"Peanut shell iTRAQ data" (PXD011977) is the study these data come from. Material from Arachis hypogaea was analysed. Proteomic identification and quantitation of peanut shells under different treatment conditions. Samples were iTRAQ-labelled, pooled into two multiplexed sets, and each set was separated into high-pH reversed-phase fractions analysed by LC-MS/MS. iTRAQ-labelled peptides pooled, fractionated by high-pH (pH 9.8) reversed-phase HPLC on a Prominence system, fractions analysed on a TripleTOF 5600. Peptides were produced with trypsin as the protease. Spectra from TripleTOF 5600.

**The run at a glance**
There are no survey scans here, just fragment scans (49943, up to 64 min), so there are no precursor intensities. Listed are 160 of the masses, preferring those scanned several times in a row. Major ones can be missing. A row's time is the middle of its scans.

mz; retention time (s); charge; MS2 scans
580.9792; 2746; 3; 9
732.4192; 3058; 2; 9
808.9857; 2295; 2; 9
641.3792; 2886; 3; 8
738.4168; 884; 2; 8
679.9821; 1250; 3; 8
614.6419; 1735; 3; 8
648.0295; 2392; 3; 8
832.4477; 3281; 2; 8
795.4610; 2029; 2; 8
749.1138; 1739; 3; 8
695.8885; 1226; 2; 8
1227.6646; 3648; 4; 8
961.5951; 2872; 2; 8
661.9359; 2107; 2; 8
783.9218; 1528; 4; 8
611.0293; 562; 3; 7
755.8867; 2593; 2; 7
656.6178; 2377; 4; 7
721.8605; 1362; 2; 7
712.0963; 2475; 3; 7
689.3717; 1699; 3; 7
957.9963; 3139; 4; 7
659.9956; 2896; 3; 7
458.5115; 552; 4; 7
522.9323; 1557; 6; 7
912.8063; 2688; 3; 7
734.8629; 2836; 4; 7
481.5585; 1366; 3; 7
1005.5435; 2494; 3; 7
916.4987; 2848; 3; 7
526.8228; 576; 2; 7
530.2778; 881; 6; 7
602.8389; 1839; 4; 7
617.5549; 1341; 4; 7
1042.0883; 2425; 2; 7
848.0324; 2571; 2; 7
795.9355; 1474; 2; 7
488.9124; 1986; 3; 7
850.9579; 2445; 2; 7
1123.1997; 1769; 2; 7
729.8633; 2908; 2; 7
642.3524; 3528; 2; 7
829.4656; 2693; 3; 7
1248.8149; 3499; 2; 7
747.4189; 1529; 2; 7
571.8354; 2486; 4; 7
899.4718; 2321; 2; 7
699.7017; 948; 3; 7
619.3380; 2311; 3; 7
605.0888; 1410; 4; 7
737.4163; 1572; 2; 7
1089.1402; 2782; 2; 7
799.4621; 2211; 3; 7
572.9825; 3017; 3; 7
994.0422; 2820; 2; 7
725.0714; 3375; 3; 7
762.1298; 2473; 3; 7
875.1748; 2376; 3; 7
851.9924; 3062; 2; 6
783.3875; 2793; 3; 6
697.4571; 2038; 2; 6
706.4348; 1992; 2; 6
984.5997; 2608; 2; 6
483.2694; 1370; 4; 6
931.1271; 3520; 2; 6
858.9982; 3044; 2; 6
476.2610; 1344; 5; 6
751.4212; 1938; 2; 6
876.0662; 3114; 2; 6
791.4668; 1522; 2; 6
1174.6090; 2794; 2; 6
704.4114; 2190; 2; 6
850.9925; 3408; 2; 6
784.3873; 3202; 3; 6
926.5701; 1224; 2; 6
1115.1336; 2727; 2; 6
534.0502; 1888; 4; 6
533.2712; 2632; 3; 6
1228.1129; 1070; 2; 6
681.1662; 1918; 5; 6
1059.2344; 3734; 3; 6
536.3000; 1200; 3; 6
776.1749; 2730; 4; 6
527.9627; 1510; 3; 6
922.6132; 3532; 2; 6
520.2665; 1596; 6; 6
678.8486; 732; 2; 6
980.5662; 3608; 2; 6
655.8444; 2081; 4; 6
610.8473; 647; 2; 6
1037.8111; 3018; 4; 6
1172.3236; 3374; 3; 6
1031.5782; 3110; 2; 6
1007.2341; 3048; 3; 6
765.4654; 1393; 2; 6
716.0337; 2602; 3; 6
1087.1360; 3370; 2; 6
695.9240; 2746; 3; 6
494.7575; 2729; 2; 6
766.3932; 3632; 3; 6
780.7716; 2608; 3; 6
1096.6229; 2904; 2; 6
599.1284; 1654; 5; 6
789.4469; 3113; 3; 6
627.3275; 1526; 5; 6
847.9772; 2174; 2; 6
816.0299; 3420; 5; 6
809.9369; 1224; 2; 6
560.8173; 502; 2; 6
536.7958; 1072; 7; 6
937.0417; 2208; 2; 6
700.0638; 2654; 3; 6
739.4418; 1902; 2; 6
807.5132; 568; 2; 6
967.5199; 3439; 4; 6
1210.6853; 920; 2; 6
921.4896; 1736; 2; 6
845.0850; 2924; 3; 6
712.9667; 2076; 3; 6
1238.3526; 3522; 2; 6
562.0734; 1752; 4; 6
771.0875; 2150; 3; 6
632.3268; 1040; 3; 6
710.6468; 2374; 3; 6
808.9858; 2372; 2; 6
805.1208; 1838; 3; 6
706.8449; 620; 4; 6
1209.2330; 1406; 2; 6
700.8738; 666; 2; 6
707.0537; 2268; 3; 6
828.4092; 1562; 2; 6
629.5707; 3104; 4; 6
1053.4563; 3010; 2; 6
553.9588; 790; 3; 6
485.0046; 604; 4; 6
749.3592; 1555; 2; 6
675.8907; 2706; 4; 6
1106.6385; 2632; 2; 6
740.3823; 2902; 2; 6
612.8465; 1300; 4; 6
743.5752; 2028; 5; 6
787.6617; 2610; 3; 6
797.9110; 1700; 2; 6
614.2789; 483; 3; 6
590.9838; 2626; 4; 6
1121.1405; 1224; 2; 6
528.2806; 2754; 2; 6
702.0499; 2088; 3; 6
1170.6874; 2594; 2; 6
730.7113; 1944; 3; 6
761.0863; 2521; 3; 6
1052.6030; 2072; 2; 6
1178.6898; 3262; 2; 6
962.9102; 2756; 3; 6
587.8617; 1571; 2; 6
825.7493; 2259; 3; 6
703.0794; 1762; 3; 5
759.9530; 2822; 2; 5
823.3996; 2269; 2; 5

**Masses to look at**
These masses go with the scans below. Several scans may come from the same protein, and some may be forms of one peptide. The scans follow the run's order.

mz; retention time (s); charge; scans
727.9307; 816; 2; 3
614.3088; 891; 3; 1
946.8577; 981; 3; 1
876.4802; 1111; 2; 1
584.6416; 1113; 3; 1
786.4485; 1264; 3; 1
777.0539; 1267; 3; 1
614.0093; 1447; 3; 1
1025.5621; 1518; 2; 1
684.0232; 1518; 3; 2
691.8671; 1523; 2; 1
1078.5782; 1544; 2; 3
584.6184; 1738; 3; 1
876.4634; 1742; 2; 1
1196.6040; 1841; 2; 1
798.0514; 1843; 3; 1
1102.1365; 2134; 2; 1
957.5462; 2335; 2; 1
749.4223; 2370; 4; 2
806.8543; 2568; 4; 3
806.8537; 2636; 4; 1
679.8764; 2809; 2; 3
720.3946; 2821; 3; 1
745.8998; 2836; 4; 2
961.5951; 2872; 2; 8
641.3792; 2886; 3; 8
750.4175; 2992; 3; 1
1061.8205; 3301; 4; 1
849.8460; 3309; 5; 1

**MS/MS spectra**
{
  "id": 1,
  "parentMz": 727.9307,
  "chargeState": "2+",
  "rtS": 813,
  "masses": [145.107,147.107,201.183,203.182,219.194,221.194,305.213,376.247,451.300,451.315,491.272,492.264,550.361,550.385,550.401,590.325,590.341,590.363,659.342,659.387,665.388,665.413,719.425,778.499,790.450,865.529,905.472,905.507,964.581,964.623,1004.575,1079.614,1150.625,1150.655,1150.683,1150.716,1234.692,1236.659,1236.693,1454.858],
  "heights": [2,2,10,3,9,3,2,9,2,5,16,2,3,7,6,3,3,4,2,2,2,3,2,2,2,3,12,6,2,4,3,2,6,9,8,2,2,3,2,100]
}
Candidate sequences:
* [iTRAQ8plex]-ADVSIDVK[iTRAQ8plex] | firm, 99%
Assigned peaks:
305.213	cleaved tag
376.247	b1
451.315	y1
491.272	b2
550.385	y2
590.341	b3
665.413	y3
719.425	precursor-NH3^2+
778.499	y4
790.450	b5
865.529	y5
905.472	b6
964.581	y6
1004.575	b7
1079.614	y7
1454.858	precursor

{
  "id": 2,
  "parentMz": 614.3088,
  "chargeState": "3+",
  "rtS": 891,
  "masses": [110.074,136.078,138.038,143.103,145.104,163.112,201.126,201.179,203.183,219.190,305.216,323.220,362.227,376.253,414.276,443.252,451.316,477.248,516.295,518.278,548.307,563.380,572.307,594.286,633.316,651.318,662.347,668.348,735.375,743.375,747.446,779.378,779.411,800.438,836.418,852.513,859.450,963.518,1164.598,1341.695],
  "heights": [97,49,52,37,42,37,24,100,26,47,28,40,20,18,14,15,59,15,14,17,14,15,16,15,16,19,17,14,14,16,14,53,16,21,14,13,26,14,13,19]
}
Candidate sequences:
* [iTRAQ8plex]-SSDGQVYDSFK[iTRAQ8plex] | firm, 99%
Assigned peaks:
136.078	imm(Y)
451.316	y1
633.316	b4-H2O
651.318	b4
779.378	b5
800.438	y4
963.518	y5

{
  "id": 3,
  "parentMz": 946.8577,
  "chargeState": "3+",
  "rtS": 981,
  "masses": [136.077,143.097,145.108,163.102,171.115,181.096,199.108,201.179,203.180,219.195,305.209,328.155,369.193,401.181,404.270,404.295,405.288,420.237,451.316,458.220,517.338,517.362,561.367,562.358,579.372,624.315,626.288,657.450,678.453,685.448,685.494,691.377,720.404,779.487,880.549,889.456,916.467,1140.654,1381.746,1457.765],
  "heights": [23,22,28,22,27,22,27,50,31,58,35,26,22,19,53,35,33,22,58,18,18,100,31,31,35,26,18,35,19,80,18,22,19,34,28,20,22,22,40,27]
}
Candidate sequences:
* [iTRAQ8plex]-VLPAPTEQTSEPTTSDTTVQK[iTRAQ8plex] | good, 90%
Assigned peaks:
451.316	y1
517.362	b2
561.367	y2-H2O
562.358	y2-NH3
579.372	y2
678.453	y3
685.448	b4
691.377	y10^2+
779.487	y4
880.549	y5
1140.654	b8
1381.746	y10
1457.765	b11

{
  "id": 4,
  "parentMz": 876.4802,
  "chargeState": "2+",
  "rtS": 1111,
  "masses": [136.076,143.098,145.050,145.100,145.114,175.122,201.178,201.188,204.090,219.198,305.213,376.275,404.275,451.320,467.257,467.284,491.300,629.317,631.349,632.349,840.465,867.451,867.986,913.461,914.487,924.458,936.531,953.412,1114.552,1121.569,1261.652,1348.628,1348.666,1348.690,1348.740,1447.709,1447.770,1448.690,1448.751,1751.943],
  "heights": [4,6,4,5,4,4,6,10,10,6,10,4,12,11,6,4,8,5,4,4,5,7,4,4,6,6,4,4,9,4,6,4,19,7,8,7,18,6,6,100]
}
Candidate sequences:
* [iTRAQ8plex]-VSFSNPNAPVYPR | good, 90%
Assigned peaks:
136.076	imm(Y)
175.122	y1
376.275	a1
404.275	b1
491.300	b2
631.349	y5
867.451	precursor-H2O^2+
913.461	y8
1114.552	y10
1121.569	b8
1261.652	y11
1348.666	y12

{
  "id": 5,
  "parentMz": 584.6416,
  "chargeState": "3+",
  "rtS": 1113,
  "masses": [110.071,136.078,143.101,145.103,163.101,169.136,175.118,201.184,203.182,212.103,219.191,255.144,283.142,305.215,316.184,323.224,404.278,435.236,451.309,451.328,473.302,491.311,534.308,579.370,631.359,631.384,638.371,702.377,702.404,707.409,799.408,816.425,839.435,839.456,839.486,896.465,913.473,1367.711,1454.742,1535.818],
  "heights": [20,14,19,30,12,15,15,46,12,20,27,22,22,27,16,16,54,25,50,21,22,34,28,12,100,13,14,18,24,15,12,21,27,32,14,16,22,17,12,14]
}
Same neutral mass as scan 4, at another charge and at about the same time. Shared peaks include scan 4's b1, b2, y1, y5 and y8.
Candidate sequences:
* [iTRAQ8plex]-VSFSNPNAPVYPR | firm, 99%
Assigned peaks:
136.078	imm(Y)
175.118	y1
212.103	int(NP)
255.144	y2-NH3
305.215	cleaved tag
316.184	y5^2+
404.278	b1
435.236	y3
473.302	b2-H2O
491.311	b2
534.308	y4
631.359	y5
638.371	b3
702.404	y6
707.409	b4-H2O
799.408	y7-NH3
816.425	y7
839.456	b5
896.465	y8-NH3
913.473	y8

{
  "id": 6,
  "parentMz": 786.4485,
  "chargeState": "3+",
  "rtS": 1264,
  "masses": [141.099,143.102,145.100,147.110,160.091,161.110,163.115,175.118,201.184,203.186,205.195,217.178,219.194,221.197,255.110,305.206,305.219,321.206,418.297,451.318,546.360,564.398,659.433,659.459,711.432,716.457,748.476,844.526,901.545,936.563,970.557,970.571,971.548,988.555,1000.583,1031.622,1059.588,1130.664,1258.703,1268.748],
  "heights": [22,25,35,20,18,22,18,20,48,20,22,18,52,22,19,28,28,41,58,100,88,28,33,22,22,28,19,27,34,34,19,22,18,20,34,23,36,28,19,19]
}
Candidate sequences:
* [iTRAQ8plex]-IQLGQGSAAQVTSTM[Oxidation]LK[iTRAQ8plex] | firm, 99%
Assigned peaks:
418.297	b1
451.318	y1
546.360	b2
564.398	y2
659.433	b3
711.432	y3
716.457	b4
844.526	b5
901.545	b6
936.563	y6-CH4SO
970.557	b7-H2O
971.548	b7-NH3
988.555	b7
1000.583	y6
1130.664	b9
1258.703	b10

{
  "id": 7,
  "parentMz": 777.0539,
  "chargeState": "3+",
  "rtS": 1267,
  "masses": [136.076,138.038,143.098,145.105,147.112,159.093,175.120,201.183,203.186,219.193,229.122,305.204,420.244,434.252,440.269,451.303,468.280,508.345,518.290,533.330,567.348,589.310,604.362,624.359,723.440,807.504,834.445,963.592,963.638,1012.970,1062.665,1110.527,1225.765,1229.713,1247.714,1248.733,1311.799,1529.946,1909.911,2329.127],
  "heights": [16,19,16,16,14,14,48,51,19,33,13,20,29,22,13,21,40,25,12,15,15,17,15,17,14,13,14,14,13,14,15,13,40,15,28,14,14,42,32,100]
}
Candidate sequences:
* [iTRAQ8plex]-DIATENRDTQYELWDR | good, 90%
Assigned peaks:
136.076	imm(Y)
159.093	imm(W)
175.120	y1
420.244	b1
533.330	b2
589.310	y4
604.362	b3
834.445	b5
1110.527	y8
1909.911	y15

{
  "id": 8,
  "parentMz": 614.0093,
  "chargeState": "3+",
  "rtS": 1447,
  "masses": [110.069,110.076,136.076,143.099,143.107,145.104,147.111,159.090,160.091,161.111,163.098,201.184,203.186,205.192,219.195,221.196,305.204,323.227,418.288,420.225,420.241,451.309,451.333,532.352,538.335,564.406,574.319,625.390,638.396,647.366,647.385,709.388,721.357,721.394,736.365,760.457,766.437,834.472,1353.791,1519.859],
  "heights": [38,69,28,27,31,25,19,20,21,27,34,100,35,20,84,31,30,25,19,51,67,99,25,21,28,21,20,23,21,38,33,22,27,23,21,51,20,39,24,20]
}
Candidate sequences:
* [iTRAQ8plex]-DPGFIHTGFLK[iTRAQ8plex] | fair, 65%
* anything else | speculative, 35%
Assigned peaks:
420.241	b1
564.406	y2
574.319	b3
721.394	b4
834.472	b5

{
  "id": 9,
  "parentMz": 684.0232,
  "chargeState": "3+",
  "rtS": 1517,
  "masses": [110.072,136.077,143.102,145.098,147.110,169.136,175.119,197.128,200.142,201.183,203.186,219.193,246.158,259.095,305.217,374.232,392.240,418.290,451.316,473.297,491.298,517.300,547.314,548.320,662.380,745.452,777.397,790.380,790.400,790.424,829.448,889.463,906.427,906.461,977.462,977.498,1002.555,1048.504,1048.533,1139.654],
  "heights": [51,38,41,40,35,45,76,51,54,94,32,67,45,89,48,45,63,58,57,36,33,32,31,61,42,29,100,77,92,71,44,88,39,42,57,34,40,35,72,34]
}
Candidate sequences:
* [iTRAQ8plex]-SVGNDEAALVNEASLTR | firm, 99%
Assigned peaks:
175.119	y1
392.240	b1
473.297	b2-H2O
547.314	y5
662.380	b4
777.397	b5
790.400	y7
889.463	y8
906.461	b6
977.498	b7
1002.555	y9
1048.533	b8

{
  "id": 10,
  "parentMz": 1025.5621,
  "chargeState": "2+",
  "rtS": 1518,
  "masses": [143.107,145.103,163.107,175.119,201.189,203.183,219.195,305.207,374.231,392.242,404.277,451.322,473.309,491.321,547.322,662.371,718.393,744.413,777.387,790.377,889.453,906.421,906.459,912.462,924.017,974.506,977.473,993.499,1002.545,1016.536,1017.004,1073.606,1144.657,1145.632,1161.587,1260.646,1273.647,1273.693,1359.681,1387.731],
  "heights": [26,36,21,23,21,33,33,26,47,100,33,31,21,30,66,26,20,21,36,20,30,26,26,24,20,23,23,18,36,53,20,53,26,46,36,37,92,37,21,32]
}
The same neutral mass as scan 9, at another charge and at about the same time. Recurring here: that scan's b1, b4, b6, y1, y5 and y9.
Candidate sequences:
* [iTRAQ8plex]-SVGNDEAALVNEASLTR | firm, 99%
Assigned peaks:
175.119	y1
392.242	b1
473.309	b2-H2O
491.321	b2
547.322	y5
662.371	b4
906.459	b6
977.473	b7
1002.545	y9
1016.536	precursor-H2O^2+
1073.606	y10
1161.587	b9
1273.693	y12

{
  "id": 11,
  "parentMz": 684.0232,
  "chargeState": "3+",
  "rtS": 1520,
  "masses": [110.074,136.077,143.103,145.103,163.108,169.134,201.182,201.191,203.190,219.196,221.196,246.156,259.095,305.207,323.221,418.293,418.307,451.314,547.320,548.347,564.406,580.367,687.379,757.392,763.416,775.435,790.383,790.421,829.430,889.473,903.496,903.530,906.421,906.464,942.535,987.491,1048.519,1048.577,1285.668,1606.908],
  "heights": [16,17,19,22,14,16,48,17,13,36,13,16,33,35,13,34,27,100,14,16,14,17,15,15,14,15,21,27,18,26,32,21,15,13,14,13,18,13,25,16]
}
Same precursor as scan 9 and at about the same time. Recurring here: that scan's b8, y5 and y8.
Candidate sequences:
* [iTRAQ8plex]-SVGNDEAALVNEASLTR | good, 90%
Assigned peaks:
547.320	y5
889.473	y8
1048.519	b8

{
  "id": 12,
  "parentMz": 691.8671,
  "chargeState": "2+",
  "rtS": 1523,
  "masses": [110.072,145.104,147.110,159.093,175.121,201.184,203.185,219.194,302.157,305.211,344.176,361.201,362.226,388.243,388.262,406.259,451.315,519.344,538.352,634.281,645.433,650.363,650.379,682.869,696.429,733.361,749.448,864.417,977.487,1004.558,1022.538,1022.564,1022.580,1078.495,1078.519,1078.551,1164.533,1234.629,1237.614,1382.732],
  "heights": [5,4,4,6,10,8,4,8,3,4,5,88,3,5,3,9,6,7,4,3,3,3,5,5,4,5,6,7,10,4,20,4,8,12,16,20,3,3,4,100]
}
Candidate sequences:
* [iTRAQ8plex]-TLMVASDWR | firm, 99%
Assigned peaks:
159.093	imm(W)
175.121	y1
305.211	cleaved tag
344.176	y2-NH3
361.201	y2
406.259	b1
519.344	b2
650.379	b3
682.869	precursor-H2O^2+
733.361	y6
749.448	b4
864.417	y7
977.487	y8
1004.558	b7-H2O
1022.538	b7
1382.732	precursor

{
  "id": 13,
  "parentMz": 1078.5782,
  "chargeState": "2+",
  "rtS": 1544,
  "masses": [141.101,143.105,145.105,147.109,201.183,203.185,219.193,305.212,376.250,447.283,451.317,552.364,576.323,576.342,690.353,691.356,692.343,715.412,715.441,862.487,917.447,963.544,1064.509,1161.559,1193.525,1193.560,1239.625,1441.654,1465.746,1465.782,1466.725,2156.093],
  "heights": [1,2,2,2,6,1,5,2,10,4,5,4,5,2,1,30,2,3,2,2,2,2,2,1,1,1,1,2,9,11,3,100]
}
Candidate sequences:
* [iTRAQ8plex]-AAEDPEFETFYTK[iTRAQ8plex] | firm, 99%
Assigned peaks:
305.212	cleaved tag
376.250	b1
447.283	b2
451.317	y1
552.364	y2
576.323	b3
691.356	b4
715.441	y3
862.487	y4
917.447	b6
963.544	y5
1064.509	b7
1193.560	b8
1441.654	b10
1465.746	y9
2156.093	precursor

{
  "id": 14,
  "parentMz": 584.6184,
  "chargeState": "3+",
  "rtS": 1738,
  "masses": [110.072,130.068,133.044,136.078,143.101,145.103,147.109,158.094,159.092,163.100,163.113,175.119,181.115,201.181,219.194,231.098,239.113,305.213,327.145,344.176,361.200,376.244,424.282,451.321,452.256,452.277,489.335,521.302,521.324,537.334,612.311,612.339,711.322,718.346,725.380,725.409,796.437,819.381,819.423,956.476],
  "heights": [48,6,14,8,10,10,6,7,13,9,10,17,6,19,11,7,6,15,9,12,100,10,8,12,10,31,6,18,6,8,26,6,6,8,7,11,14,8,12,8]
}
Candidate sequences:
* [iTRAQ8plex]-FC[Carbamidomethyl]IAHTELDWR | firm, 99%
Assigned peaks:
110.072	imm(H)
133.044	imm(C(cam))
158.094	y1-NH3
159.092	imm(W)
175.119	y1
231.098	int(TE)
239.113	int(HT)
305.213	cleaved tag
344.176	y2-NH3
361.200	y2
424.282	a1
452.277	b1
612.311	b2
718.346	y5
725.409	b3
796.437	b4
956.476	y7

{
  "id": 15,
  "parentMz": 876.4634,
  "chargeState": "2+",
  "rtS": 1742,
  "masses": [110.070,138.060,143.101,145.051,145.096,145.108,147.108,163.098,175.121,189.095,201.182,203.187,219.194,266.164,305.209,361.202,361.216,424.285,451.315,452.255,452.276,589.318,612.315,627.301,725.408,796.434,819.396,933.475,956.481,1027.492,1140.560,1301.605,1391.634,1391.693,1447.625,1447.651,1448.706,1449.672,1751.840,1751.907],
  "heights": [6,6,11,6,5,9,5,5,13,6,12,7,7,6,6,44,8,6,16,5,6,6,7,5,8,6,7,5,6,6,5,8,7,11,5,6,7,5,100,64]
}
The same neutral mass as scan 14, at another charge and at about the same time. Shared peaks include scan 14's b1, b2, b3, b4, y1 and y2.
Candidate sequences:
* [iTRAQ8plex]-FC[Carbamidomethyl]IAHTELDWR | firm, 99%
Assigned peaks:
110.070	imm(H)
175.121	y1
361.202	y2
424.285	a1
452.276	b1
589.318	y4
612.315	b2
725.408	b3
796.434	b4
819.396	y6
933.475	b5
1027.492	y8
1140.560	y9
1391.693	b9

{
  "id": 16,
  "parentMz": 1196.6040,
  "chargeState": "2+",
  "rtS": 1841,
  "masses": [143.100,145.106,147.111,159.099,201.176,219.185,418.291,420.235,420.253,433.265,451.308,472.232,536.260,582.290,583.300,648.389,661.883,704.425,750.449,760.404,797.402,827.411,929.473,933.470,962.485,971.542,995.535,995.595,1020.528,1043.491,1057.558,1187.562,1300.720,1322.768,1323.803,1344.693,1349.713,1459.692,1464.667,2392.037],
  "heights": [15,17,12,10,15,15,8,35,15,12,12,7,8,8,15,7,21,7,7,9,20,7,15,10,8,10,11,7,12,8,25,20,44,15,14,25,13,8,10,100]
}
Candidate sequences:
* [iTRAQ8plex]-QQQEDDAAMAAAAAAAAAEGAR | tentative, 60%
* anything else | tentative, 40%
Assigned peaks:
433.265	b1
929.473	y11
933.470	b5
1187.562	precursor-H2O^2+
1344.693	y16
1459.692	y17

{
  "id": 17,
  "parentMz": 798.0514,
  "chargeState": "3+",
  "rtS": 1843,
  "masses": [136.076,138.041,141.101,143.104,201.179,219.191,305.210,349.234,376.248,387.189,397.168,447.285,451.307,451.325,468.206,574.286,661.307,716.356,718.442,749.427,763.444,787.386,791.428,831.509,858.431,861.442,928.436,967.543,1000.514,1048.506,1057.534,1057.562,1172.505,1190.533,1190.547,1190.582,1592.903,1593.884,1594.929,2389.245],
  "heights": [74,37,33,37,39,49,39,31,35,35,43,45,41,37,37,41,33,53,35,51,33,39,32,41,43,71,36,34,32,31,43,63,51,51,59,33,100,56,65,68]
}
Candidate sequences:
* [iTRAQ8plex]-QQQEDDAAMAAAAAAAAAEGAR | tentative, 60%
* anything else | tentative, 40%
Assigned peaks:
305.210	cleaved tag
574.286	y6
716.356	y8
787.386	y9
858.431	y10
1000.514	y12
1190.547	b8

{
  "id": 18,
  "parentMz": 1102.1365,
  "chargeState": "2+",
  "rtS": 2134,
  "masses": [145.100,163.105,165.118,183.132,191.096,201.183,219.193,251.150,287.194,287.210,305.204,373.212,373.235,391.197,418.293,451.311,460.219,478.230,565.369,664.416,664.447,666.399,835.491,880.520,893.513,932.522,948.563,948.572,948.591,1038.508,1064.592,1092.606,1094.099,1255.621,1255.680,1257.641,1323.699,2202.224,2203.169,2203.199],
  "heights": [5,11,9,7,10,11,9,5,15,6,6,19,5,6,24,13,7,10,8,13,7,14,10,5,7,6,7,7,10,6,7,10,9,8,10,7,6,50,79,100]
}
Candidate sequences:
* [iTRAQ8plex]-IFVGNLPYDVDSQK[iTRAQ8plex] | firm, 99%
Assigned peaks:
418.293	b1
451.311	y1
565.369	b2
664.447	b3
666.399	y3
835.491	b5
880.520	y5
948.591	b6
1255.621	y8
1323.699	b9
2203.199	precursor

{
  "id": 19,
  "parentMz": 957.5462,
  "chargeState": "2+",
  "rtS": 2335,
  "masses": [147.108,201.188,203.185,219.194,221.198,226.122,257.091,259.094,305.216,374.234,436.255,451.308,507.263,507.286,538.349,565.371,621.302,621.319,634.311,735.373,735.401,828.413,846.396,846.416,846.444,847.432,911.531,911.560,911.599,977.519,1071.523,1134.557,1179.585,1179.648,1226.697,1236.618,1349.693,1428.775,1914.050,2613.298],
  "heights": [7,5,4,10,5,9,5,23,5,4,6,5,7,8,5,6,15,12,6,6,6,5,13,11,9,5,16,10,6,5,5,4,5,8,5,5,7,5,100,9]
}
Candidate sequences:
* [iTRAQ8plex]-MAIDLEAMGIGGK[iTRAQ8plex] | good, 90%
Assigned peaks:
436.255	b1
451.308	y1
507.286	b2
565.371	y3
735.401	b4
977.519	b6
1179.585	b8
1179.648	y9
1236.618	b9
1349.693	b10
1914.050	precursor

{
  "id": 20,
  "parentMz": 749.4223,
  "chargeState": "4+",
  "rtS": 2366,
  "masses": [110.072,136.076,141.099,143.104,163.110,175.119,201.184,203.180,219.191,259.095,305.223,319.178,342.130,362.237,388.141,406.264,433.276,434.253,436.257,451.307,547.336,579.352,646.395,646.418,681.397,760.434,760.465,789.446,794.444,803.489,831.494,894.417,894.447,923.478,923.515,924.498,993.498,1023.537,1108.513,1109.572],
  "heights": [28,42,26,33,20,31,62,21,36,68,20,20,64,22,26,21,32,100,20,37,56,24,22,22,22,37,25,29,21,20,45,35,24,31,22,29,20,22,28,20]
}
Candidate sequences:
* [iTRAQ8plex]-ELVNAPEDLPPQLLFIHQGQK[iTRAQ8plex] | good, 90%
Assigned peaks:
110.072	imm(H)
342.130	int(PED)
406.264	a1
434.253	b1
436.257	int(LPPQ)
547.336	b2
646.418	b3
760.465	b4
831.494	b5

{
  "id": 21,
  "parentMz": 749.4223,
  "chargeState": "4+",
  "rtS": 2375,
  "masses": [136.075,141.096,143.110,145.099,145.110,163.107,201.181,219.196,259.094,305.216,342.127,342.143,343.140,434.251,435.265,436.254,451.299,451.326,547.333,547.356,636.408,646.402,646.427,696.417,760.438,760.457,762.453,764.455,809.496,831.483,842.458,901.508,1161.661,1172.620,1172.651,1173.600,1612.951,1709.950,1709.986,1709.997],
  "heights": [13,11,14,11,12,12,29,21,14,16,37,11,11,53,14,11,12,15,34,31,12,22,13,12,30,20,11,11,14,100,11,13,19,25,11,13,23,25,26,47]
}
Same precursor as scan 20 and at about the same time. Shared peaks include scan 20's b1, b2, b3, b4 and b5.
Candidate sequences:
* [iTRAQ8plex]-ELVNAPEDLPPQLLFIHQGQK[iTRAQ8plex] | firm, 99%
Assigned peaks:
342.127	int(PED)
434.251	b1
436.254	int(LPPQ)
451.326	y1
547.333	b2
636.408	y3
646.402	b3
760.457	b4
764.455	y4
831.483	b5
901.508	y5
1161.661	y7
1172.620	b8
1612.951	y11
1709.997	y12

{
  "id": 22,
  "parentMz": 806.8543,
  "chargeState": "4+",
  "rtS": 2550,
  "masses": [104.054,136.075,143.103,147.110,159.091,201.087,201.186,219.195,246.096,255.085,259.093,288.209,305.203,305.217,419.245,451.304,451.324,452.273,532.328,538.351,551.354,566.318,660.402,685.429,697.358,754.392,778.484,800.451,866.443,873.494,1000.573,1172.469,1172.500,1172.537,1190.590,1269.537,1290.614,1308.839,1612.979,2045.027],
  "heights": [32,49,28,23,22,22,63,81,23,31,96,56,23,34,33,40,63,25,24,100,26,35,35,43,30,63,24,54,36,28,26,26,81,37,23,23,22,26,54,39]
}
Candidate sequences:
* [iTRAQ8plex]-FGGMGMGDDPMGAM[Oxidation]GAMGGMGGMDFSK[iTRAQ8plex] | speculative, 30%
* [iTRAQ8plex]-FGGMGMGDDPMGAMGAM[Oxidation]GGMGGMDFSK[iTRAQ8plex] | speculative, 25%
* [iTRAQ8plex]-FGGMGMGDDPM[Oxidation]GAMGAMGGMGGMDFSK[iTRAQ8plex] | speculative, 25%
* anything else | speculative, 20%
Too few site-determining ions to place the modification firmly.
Assigned peaks (best match):
104.054	imm(M)
451.324	y1
452.273	b1
538.351	y2
566.318	b3
685.429	y3
697.358	b4
754.392	b5
800.451	y4
1172.500	b9
1269.537	b10
1290.614	y10

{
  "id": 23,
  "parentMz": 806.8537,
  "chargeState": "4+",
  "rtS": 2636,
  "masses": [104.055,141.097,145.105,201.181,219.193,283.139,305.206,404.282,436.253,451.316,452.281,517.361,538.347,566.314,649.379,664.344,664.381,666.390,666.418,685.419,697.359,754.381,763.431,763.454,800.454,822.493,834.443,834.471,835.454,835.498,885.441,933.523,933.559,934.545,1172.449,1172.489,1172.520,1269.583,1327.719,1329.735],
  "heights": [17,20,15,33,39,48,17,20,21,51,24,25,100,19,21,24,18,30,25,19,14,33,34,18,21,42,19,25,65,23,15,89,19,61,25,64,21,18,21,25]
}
Candidate sequences:
* [iTRAQ8plex]-FGGMGMGDDPMGAMGAMGGM[Oxidation]GGMDFSK[iTRAQ8plex] | speculative, 25%
* [iTRAQ8plex]-FGGMGMGDDPMGAMGAMGGMGGM[Oxidation]DFSK[iTRAQ8plex] | speculative, 20%
* [iTRAQ8plex]-FGGMGMGDDPMGAMGAM[Oxidation]GGMGGMDFSK[iTRAQ8plex] | speculative, 15%
* [iTRAQ8plex]-FGGMGMGDDPMGAM[Oxidation]GAMGGMGGMDFSK[iTRAQ8plex] | speculative, 15%
* anything else | speculative, 25%
Too few site-determining ions to place the modification firmly.
Assigned peaks (best match):
104.055	imm(M)
451.316	y1
452.281	b1
538.347	y2
566.314	b3
685.419	y3
697.359	b4
754.381	b5
800.454	y4
885.441	b6
1172.489	b9

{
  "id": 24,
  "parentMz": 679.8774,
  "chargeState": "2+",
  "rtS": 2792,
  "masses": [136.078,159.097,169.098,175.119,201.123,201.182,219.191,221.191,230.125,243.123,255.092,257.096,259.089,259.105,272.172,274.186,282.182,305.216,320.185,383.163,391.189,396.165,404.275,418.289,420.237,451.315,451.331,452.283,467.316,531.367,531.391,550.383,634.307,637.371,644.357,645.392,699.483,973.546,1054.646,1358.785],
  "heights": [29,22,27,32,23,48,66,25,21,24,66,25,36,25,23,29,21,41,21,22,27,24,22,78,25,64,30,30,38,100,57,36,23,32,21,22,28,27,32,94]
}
Candidate sequences: unidentified

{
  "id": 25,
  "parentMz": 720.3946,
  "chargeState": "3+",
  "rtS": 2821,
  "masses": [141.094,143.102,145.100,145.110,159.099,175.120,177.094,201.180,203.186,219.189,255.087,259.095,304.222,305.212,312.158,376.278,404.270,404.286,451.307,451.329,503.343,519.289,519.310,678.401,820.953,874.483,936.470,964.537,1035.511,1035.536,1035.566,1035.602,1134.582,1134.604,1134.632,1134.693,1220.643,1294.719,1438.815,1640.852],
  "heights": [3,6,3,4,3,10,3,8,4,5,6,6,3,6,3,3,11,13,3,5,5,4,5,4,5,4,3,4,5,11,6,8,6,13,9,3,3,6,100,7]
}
Candidate sequences:
* [iTRAQ8plex]-VDPVAIMLVIDRENDR | tentative, 45%
* anything else | tentative, 55%
Assigned peaks:
175.120	y1
305.212	cleaved tag
404.286	b1
519.310	b2
820.953	y14^2+
1640.852	y14

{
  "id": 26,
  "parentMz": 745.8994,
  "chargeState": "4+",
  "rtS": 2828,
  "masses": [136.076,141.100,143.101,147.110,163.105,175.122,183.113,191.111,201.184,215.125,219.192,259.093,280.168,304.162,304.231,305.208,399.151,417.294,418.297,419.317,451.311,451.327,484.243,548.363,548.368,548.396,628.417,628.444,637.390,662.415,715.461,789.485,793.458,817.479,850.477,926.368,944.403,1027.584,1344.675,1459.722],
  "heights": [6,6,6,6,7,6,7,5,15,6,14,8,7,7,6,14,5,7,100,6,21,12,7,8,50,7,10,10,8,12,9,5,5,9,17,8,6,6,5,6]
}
Candidate sequences:
* [iTRAQ8plex]-LPLSADGSNSDVVTALDGLGMNPK[iTRAQ8plex] selected as M+1 | tentative, 50%
* [iTRAQ8plex]-LPLSADGSN[Deamidated]SDVVTALDGLGMNPK[iTRAQ8plex] | tentative, 40%
Deamidation and a 13C precursor both add about 1 Da.
Assigned peaks (best match):
418.297	b1
451.311	y1
484.243	int(PLSAD)
548.368	y2
628.444	b3
662.415	y3
715.461	b4
793.458	y4
850.477	y5
1027.584	b8-H2O
1344.675	b11-NH3

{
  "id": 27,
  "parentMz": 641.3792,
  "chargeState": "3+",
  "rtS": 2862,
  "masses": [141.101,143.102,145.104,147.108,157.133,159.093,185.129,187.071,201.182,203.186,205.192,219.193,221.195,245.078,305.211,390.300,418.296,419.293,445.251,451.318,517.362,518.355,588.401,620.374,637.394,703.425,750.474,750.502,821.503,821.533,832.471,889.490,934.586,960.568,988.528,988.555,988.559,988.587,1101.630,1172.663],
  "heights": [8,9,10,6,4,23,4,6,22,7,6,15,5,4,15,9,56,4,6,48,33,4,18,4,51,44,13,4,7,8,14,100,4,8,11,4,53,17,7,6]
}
Candidate sequences:
* [iTRAQ8plex]-IVADEGVLALWK[iTRAQ8plex] | firm, 99%
Assigned peaks:
157.133	int(LA-CO)
159.093	imm(W)
185.129	int(LA)
187.071	int(AD)
305.211	cleaved tag
390.300	a1
418.296	b1
451.318	y1
517.362	b2
588.401	b3
620.374	y2-NH3
637.394	y2
703.425	b4
750.474	y3
832.471	b5
889.490	b6
934.586	y5
960.568	a7
988.559	b7
1101.630	b8
1172.663	b9

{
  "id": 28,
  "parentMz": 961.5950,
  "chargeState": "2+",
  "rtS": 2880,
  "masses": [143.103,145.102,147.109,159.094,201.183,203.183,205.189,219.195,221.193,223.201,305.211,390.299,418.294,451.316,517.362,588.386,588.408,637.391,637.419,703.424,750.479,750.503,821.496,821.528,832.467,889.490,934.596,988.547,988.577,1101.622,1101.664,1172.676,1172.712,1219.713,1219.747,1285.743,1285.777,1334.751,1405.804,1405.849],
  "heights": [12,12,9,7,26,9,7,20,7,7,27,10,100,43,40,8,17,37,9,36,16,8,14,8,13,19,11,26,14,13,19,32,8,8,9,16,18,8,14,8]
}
Same neutral mass as scan 27, in a different charge state and at about the same time. Recurring here: scan 27's b5, b6, b7, b9, y1, y2, y3 and y5.
Candidate sequences:
* [iTRAQ8plex]-IVADEGVLALWK[iTRAQ8plex] | firm, 99%
Assigned peaks:
159.094	imm(W)
305.211	cleaved tag
390.299	a1
418.294	b1
451.316	y1
517.362	b2
588.408	b3
637.391	y2
703.424	b4
750.479	y3
821.528	y4
832.467	b5
889.490	b6
934.596	y5
988.547	b7
1101.664	b8
1172.676	b9
1219.747	y8
1285.777	b10
1334.751	y9
1405.804	y10

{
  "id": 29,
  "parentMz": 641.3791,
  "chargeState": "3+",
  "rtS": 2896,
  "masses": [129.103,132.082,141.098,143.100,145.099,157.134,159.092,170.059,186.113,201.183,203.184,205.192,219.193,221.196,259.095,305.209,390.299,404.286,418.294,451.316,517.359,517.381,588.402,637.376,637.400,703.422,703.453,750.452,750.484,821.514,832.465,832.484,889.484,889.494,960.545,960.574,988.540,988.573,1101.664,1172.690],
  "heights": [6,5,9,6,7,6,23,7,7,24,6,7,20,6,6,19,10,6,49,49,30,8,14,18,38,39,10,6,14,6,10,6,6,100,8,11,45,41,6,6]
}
Same precursor as scan 27. The peaks in common include scan 27's b3, b4, b5, b6, b7, y1, y2 and y3.
Candidate sequences:
* [iTRAQ8plex]-IVADEGVLALWK[iTRAQ8plex] | firm, 99%
Assigned peaks:
159.092	imm(W)
390.299	a1
418.294	b1
451.316	y1
517.359	b2
588.402	b3
637.400	y2
703.422	b4
750.484	y3
821.514	y4
832.465	b5
889.494	b6
988.573	b7
1101.664	b8
1172.690	b9

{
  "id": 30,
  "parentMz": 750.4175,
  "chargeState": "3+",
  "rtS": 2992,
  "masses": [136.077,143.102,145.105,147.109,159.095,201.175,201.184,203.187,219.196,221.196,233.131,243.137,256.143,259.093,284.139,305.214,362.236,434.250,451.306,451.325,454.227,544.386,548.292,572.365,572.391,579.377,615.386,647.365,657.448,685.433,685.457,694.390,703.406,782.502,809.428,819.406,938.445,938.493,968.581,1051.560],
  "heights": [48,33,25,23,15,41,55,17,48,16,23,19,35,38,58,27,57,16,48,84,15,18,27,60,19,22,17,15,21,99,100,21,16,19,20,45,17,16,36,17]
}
Candidate sequences:
* [iTRAQ8plex]-GPILPWMVLEDDQK[iTRAQ8plex] | firm, 99%
Assigned peaks:
159.095	imm(W)
305.214	cleaved tag
362.236	b1
451.325	y1
544.386	a3
572.365	b3
579.377	y2
685.457	b4
782.502	b5
809.428	y4
968.581	b6
1051.560	y6

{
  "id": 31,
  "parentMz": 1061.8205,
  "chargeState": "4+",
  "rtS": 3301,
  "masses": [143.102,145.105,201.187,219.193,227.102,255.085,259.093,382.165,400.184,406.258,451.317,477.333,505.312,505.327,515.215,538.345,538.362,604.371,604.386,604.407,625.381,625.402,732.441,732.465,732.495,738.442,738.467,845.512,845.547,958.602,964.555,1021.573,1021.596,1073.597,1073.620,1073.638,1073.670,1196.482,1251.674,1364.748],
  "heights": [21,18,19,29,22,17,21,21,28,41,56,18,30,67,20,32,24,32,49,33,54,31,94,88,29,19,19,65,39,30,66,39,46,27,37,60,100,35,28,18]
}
Candidate sequences:
* [iTRAQ8plex]-TVVQIIDPSNTPNSLGTTFMMDNVLTEGPELSSK[iTRAQ8plex] | good, 90%
Assigned peaks:
227.102	int(PE)
400.184	int(PSNT)
406.258	b1
451.317	y1
477.333	a2
505.327	b2
538.345	y2
604.407	b3
625.381	y3
732.465	b4
738.467	y4
845.547	b5
964.555	y6
1021.573	y7
1073.638	b7
1251.674	y9
1364.748	y10

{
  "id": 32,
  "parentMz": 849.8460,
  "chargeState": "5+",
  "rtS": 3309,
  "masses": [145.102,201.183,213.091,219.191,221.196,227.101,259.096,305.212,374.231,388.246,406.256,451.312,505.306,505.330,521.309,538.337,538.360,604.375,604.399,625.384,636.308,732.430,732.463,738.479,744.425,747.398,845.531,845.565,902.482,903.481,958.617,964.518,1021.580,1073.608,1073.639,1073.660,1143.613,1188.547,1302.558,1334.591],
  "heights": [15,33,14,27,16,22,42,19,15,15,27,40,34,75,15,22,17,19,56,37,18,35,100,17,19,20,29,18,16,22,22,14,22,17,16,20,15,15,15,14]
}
Candidate sequences:
* [iTRAQ8plex]-TVVQIIDPSNTPNSLGTTFMMDNVLTEGPELSSK[iTRAQ8plex] selected as M+1 | tentative, 45%
* [iTRAQ8plex]-TVVQIIDPSNTPN[Deamidated]SLGTTFMMDNVLTEGPELSSK[iTRAQ8plex] | speculative, 15%
* [iTRAQ8plex]-TVVQIIDPSN[Deamidated]TPNSLGTTFMMDNVLTEGPELSSK[iTRAQ8plex] | speculative, 15%
* [iTRAQ8plex]-TVVQIIDPSNTPNSLGTTFMMDN[Deamidated]VLTEGPELSSK[iTRAQ8plex] | speculative, 15%
Deamidation and a 13C precursor both add about 1 Da.
Assigned peaks (best match):
227.101	int(PE)
305.212	cleaved tag
406.256	b1
451.312	y1
505.330	b2
538.360	y2
604.399	b3
625.384	y3
732.430	y11^2+
732.463	b4
738.479	y4
845.531	b5
903.481	y14-H2O^2+
958.617	b6
1021.580	y7
1073.660	b7

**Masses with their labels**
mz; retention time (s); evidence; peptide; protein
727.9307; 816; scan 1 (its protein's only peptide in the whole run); [iTRAQ8plex]-ADVSIDVK[iTRAQ8plex]; Ubiquinol oxidase (A0A445DMQ3) (rests on one peptide)
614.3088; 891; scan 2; [iTRAQ8plex]-SSDGQVYDSFK[iTRAQ8plex]; Purple acid phosphatase (A0A445DPC3)
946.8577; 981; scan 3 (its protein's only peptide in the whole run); [iTRAQ8plex]-VLPAPTEQTSEPTTSDTTVQK[iTRAQ8plex]; Rhodanese domain-containing protein (A0A444YL53) (rests on one peptide)
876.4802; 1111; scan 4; [iTRAQ8plex]-VSFSNPNAPVYPR; Purple acid phosphatase (A0A445DPC3)
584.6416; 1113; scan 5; [iTRAQ8plex]-VSFSNPNAPVYPR; Purple acid phosphatase (A0A445DPC3)
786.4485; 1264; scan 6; [iTRAQ8plex]-IQLGQGSAAQVTSTM[Oxidation]LK[iTRAQ8plex]; Mitochondrial dicarboxylate/tricarboxylate transporter DTC (A0A444XBQ4)
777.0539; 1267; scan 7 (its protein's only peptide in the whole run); [iTRAQ8plex]-DIATENRDTQYELWDR; 1,3-beta-glucan synthase (A0A445BDN6) (rests on one peptide)
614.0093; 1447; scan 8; [iTRAQ8plex]-DPGFIHTGFLK[iTRAQ8plex] (uncertain); Purple acid phosphatase (A0A445DPC3), if the peptide is right
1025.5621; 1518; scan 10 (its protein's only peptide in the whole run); [iTRAQ8plex]-SVGNDEAALVNEASLTR; Uncharacterized protein (A0A445D0F0) (rests on one peptide)
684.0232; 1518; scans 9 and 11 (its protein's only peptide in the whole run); [iTRAQ8plex]-SVGNDEAALVNEASLTR; Uncharacterized protein (A0A445D0F0) (rests on one peptide)
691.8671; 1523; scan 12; [iTRAQ8plex]-TLMVASDWR; NAD(+) diphosphatase (A0A444WXE9)
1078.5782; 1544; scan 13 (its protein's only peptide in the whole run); [iTRAQ8plex]-AAEDPEFETFYTK[iTRAQ8plex]; Photosystem II D2 protein (A0A6B9V8M8) (rests on one peptide)
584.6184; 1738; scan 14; [iTRAQ8plex]-FC[Carbamidomethyl]IAHTELDWR; Purple acid phosphatase (A0A445DPC3)
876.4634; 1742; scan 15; [iTRAQ8plex]-FC[Carbamidomethyl]IAHTELDWR; Purple acid phosphatase (A0A445DPC3)
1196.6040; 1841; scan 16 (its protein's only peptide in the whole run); [iTRAQ8plex]-QQQEDDAAMAAAAAAAAAEGAR (uncertain); non-specific serine/threonine protein kinase (A0A445D189), if the peptide is right (rests on one peptide)
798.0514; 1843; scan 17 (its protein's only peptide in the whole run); [iTRAQ8plex]-QQQEDDAAMAAAAAAAAAEGAR (uncertain); non-specific serine/threonine protein kinase (A0A445D189), if the peptide is right (rests on one peptide)
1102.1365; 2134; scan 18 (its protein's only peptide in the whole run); [iTRAQ8plex]-IFVGNLPYDVDSQK[iTRAQ8plex]; galactinol--sucrose galactosyltransferase (A0A445AAQ5) (rests on one peptide)
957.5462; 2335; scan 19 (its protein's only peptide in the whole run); [iTRAQ8plex]-MAIDLEAMGIGGK[iTRAQ8plex]; Vacuolar membrane protease (A0A444XSU3) (rests on one peptide)
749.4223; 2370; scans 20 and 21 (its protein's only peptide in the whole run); [iTRAQ8plex]-ELVNAPEDLPPQLLFIHQGQK[iTRAQ8plex]; Histone-binding protein RBBP4-like N-terminal domain-containing protein (A0A445ACE3) (rests on one peptide)
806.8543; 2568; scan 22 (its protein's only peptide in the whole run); [iTRAQ8plex]-FGGMGMGDDPMGAM[Oxidation]GAMGGMGGMDFSK[iTRAQ8plex] (site uncertain); Co-chaperone protein p23 (A0A445CMF2) (rests on one peptide)
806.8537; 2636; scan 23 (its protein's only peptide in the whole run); [iTRAQ8plex]-FGGMGMGDDPMGAMGAMGGM[Oxidation]GGMDFSK[iTRAQ8plex] (only a guess); Co-chaperone protein p23 (A0A445CMF2), if the peptide is right (rests on one peptide)
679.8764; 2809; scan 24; not assigned; -
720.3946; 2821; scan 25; [iTRAQ8plex]-VDPVAIMLVIDRENDR (only a guess); NAD(+) diphosphatase (A0A444WXE9), if the peptide is right
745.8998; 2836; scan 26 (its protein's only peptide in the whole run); [iTRAQ8plex]-LPLSADGSNSDVVTALDGLGMNPK[iTRAQ8plex] selected as M+1 (uncertain); Uncharacterized protein (A0A445D0F0) (rests on one peptide)
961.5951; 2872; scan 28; [iTRAQ8plex]-IVADEGVLALWK[iTRAQ8plex]; Mitochondrial dicarboxylate/tricarboxylate transporter DTC (A0A444XBQ4)
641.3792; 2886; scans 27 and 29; [iTRAQ8plex]-IVADEGVLALWK[iTRAQ8plex]; Mitochondrial dicarboxylate/tricarboxylate transporter DTC (A0A444XBQ4)
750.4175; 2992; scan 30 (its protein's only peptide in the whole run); [iTRAQ8plex]-GPILPWMVLEDDQK[iTRAQ8plex]; Threonylcarbamoyl-AMP synthase (A0A444YSP6) (rests on one peptide)
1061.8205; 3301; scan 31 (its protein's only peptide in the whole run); [iTRAQ8plex]-TVVQIIDPSNTPNSLGTTFMMDNVLTEGPELSSK[iTRAQ8plex]; Dirigent protein (A0A445A752) (rests on one peptide)
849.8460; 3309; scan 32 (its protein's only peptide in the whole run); [iTRAQ8plex]-TVVQIIDPSNTPNSLGTTFMMDNVLTEGPELSSK[iTRAQ8plex] selected as M+1 (uncertain); Dirigent protein (A0A445A752) (rests on one peptide)

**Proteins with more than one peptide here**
- Scans 2, 4, 5, 14 and 15: 3 peptides of Purple acid phosphatase (Ahy_A03g011025, A0A445DPC3). These scans cover residues 164-176, 409-419 and 570-580 of its 677 residues. Scan 8 may belong here too.
- Scans 6, 27, 28 and 29: 2 peptides of Mitochondrial dicarboxylate/tricarboxylate transporter DTC (Ahy_B10g106520, A0A444XBQ4). These scans cover residues 46-62 and 161-172 of its 302 residues.
- Scans 9, 10, 11 and 26: 2 peptides of Uncharacterized protein (Ahy_A05g022360, A0A445D0F0). These scans cover residues 84-100 and 364-387 of its 622 residues.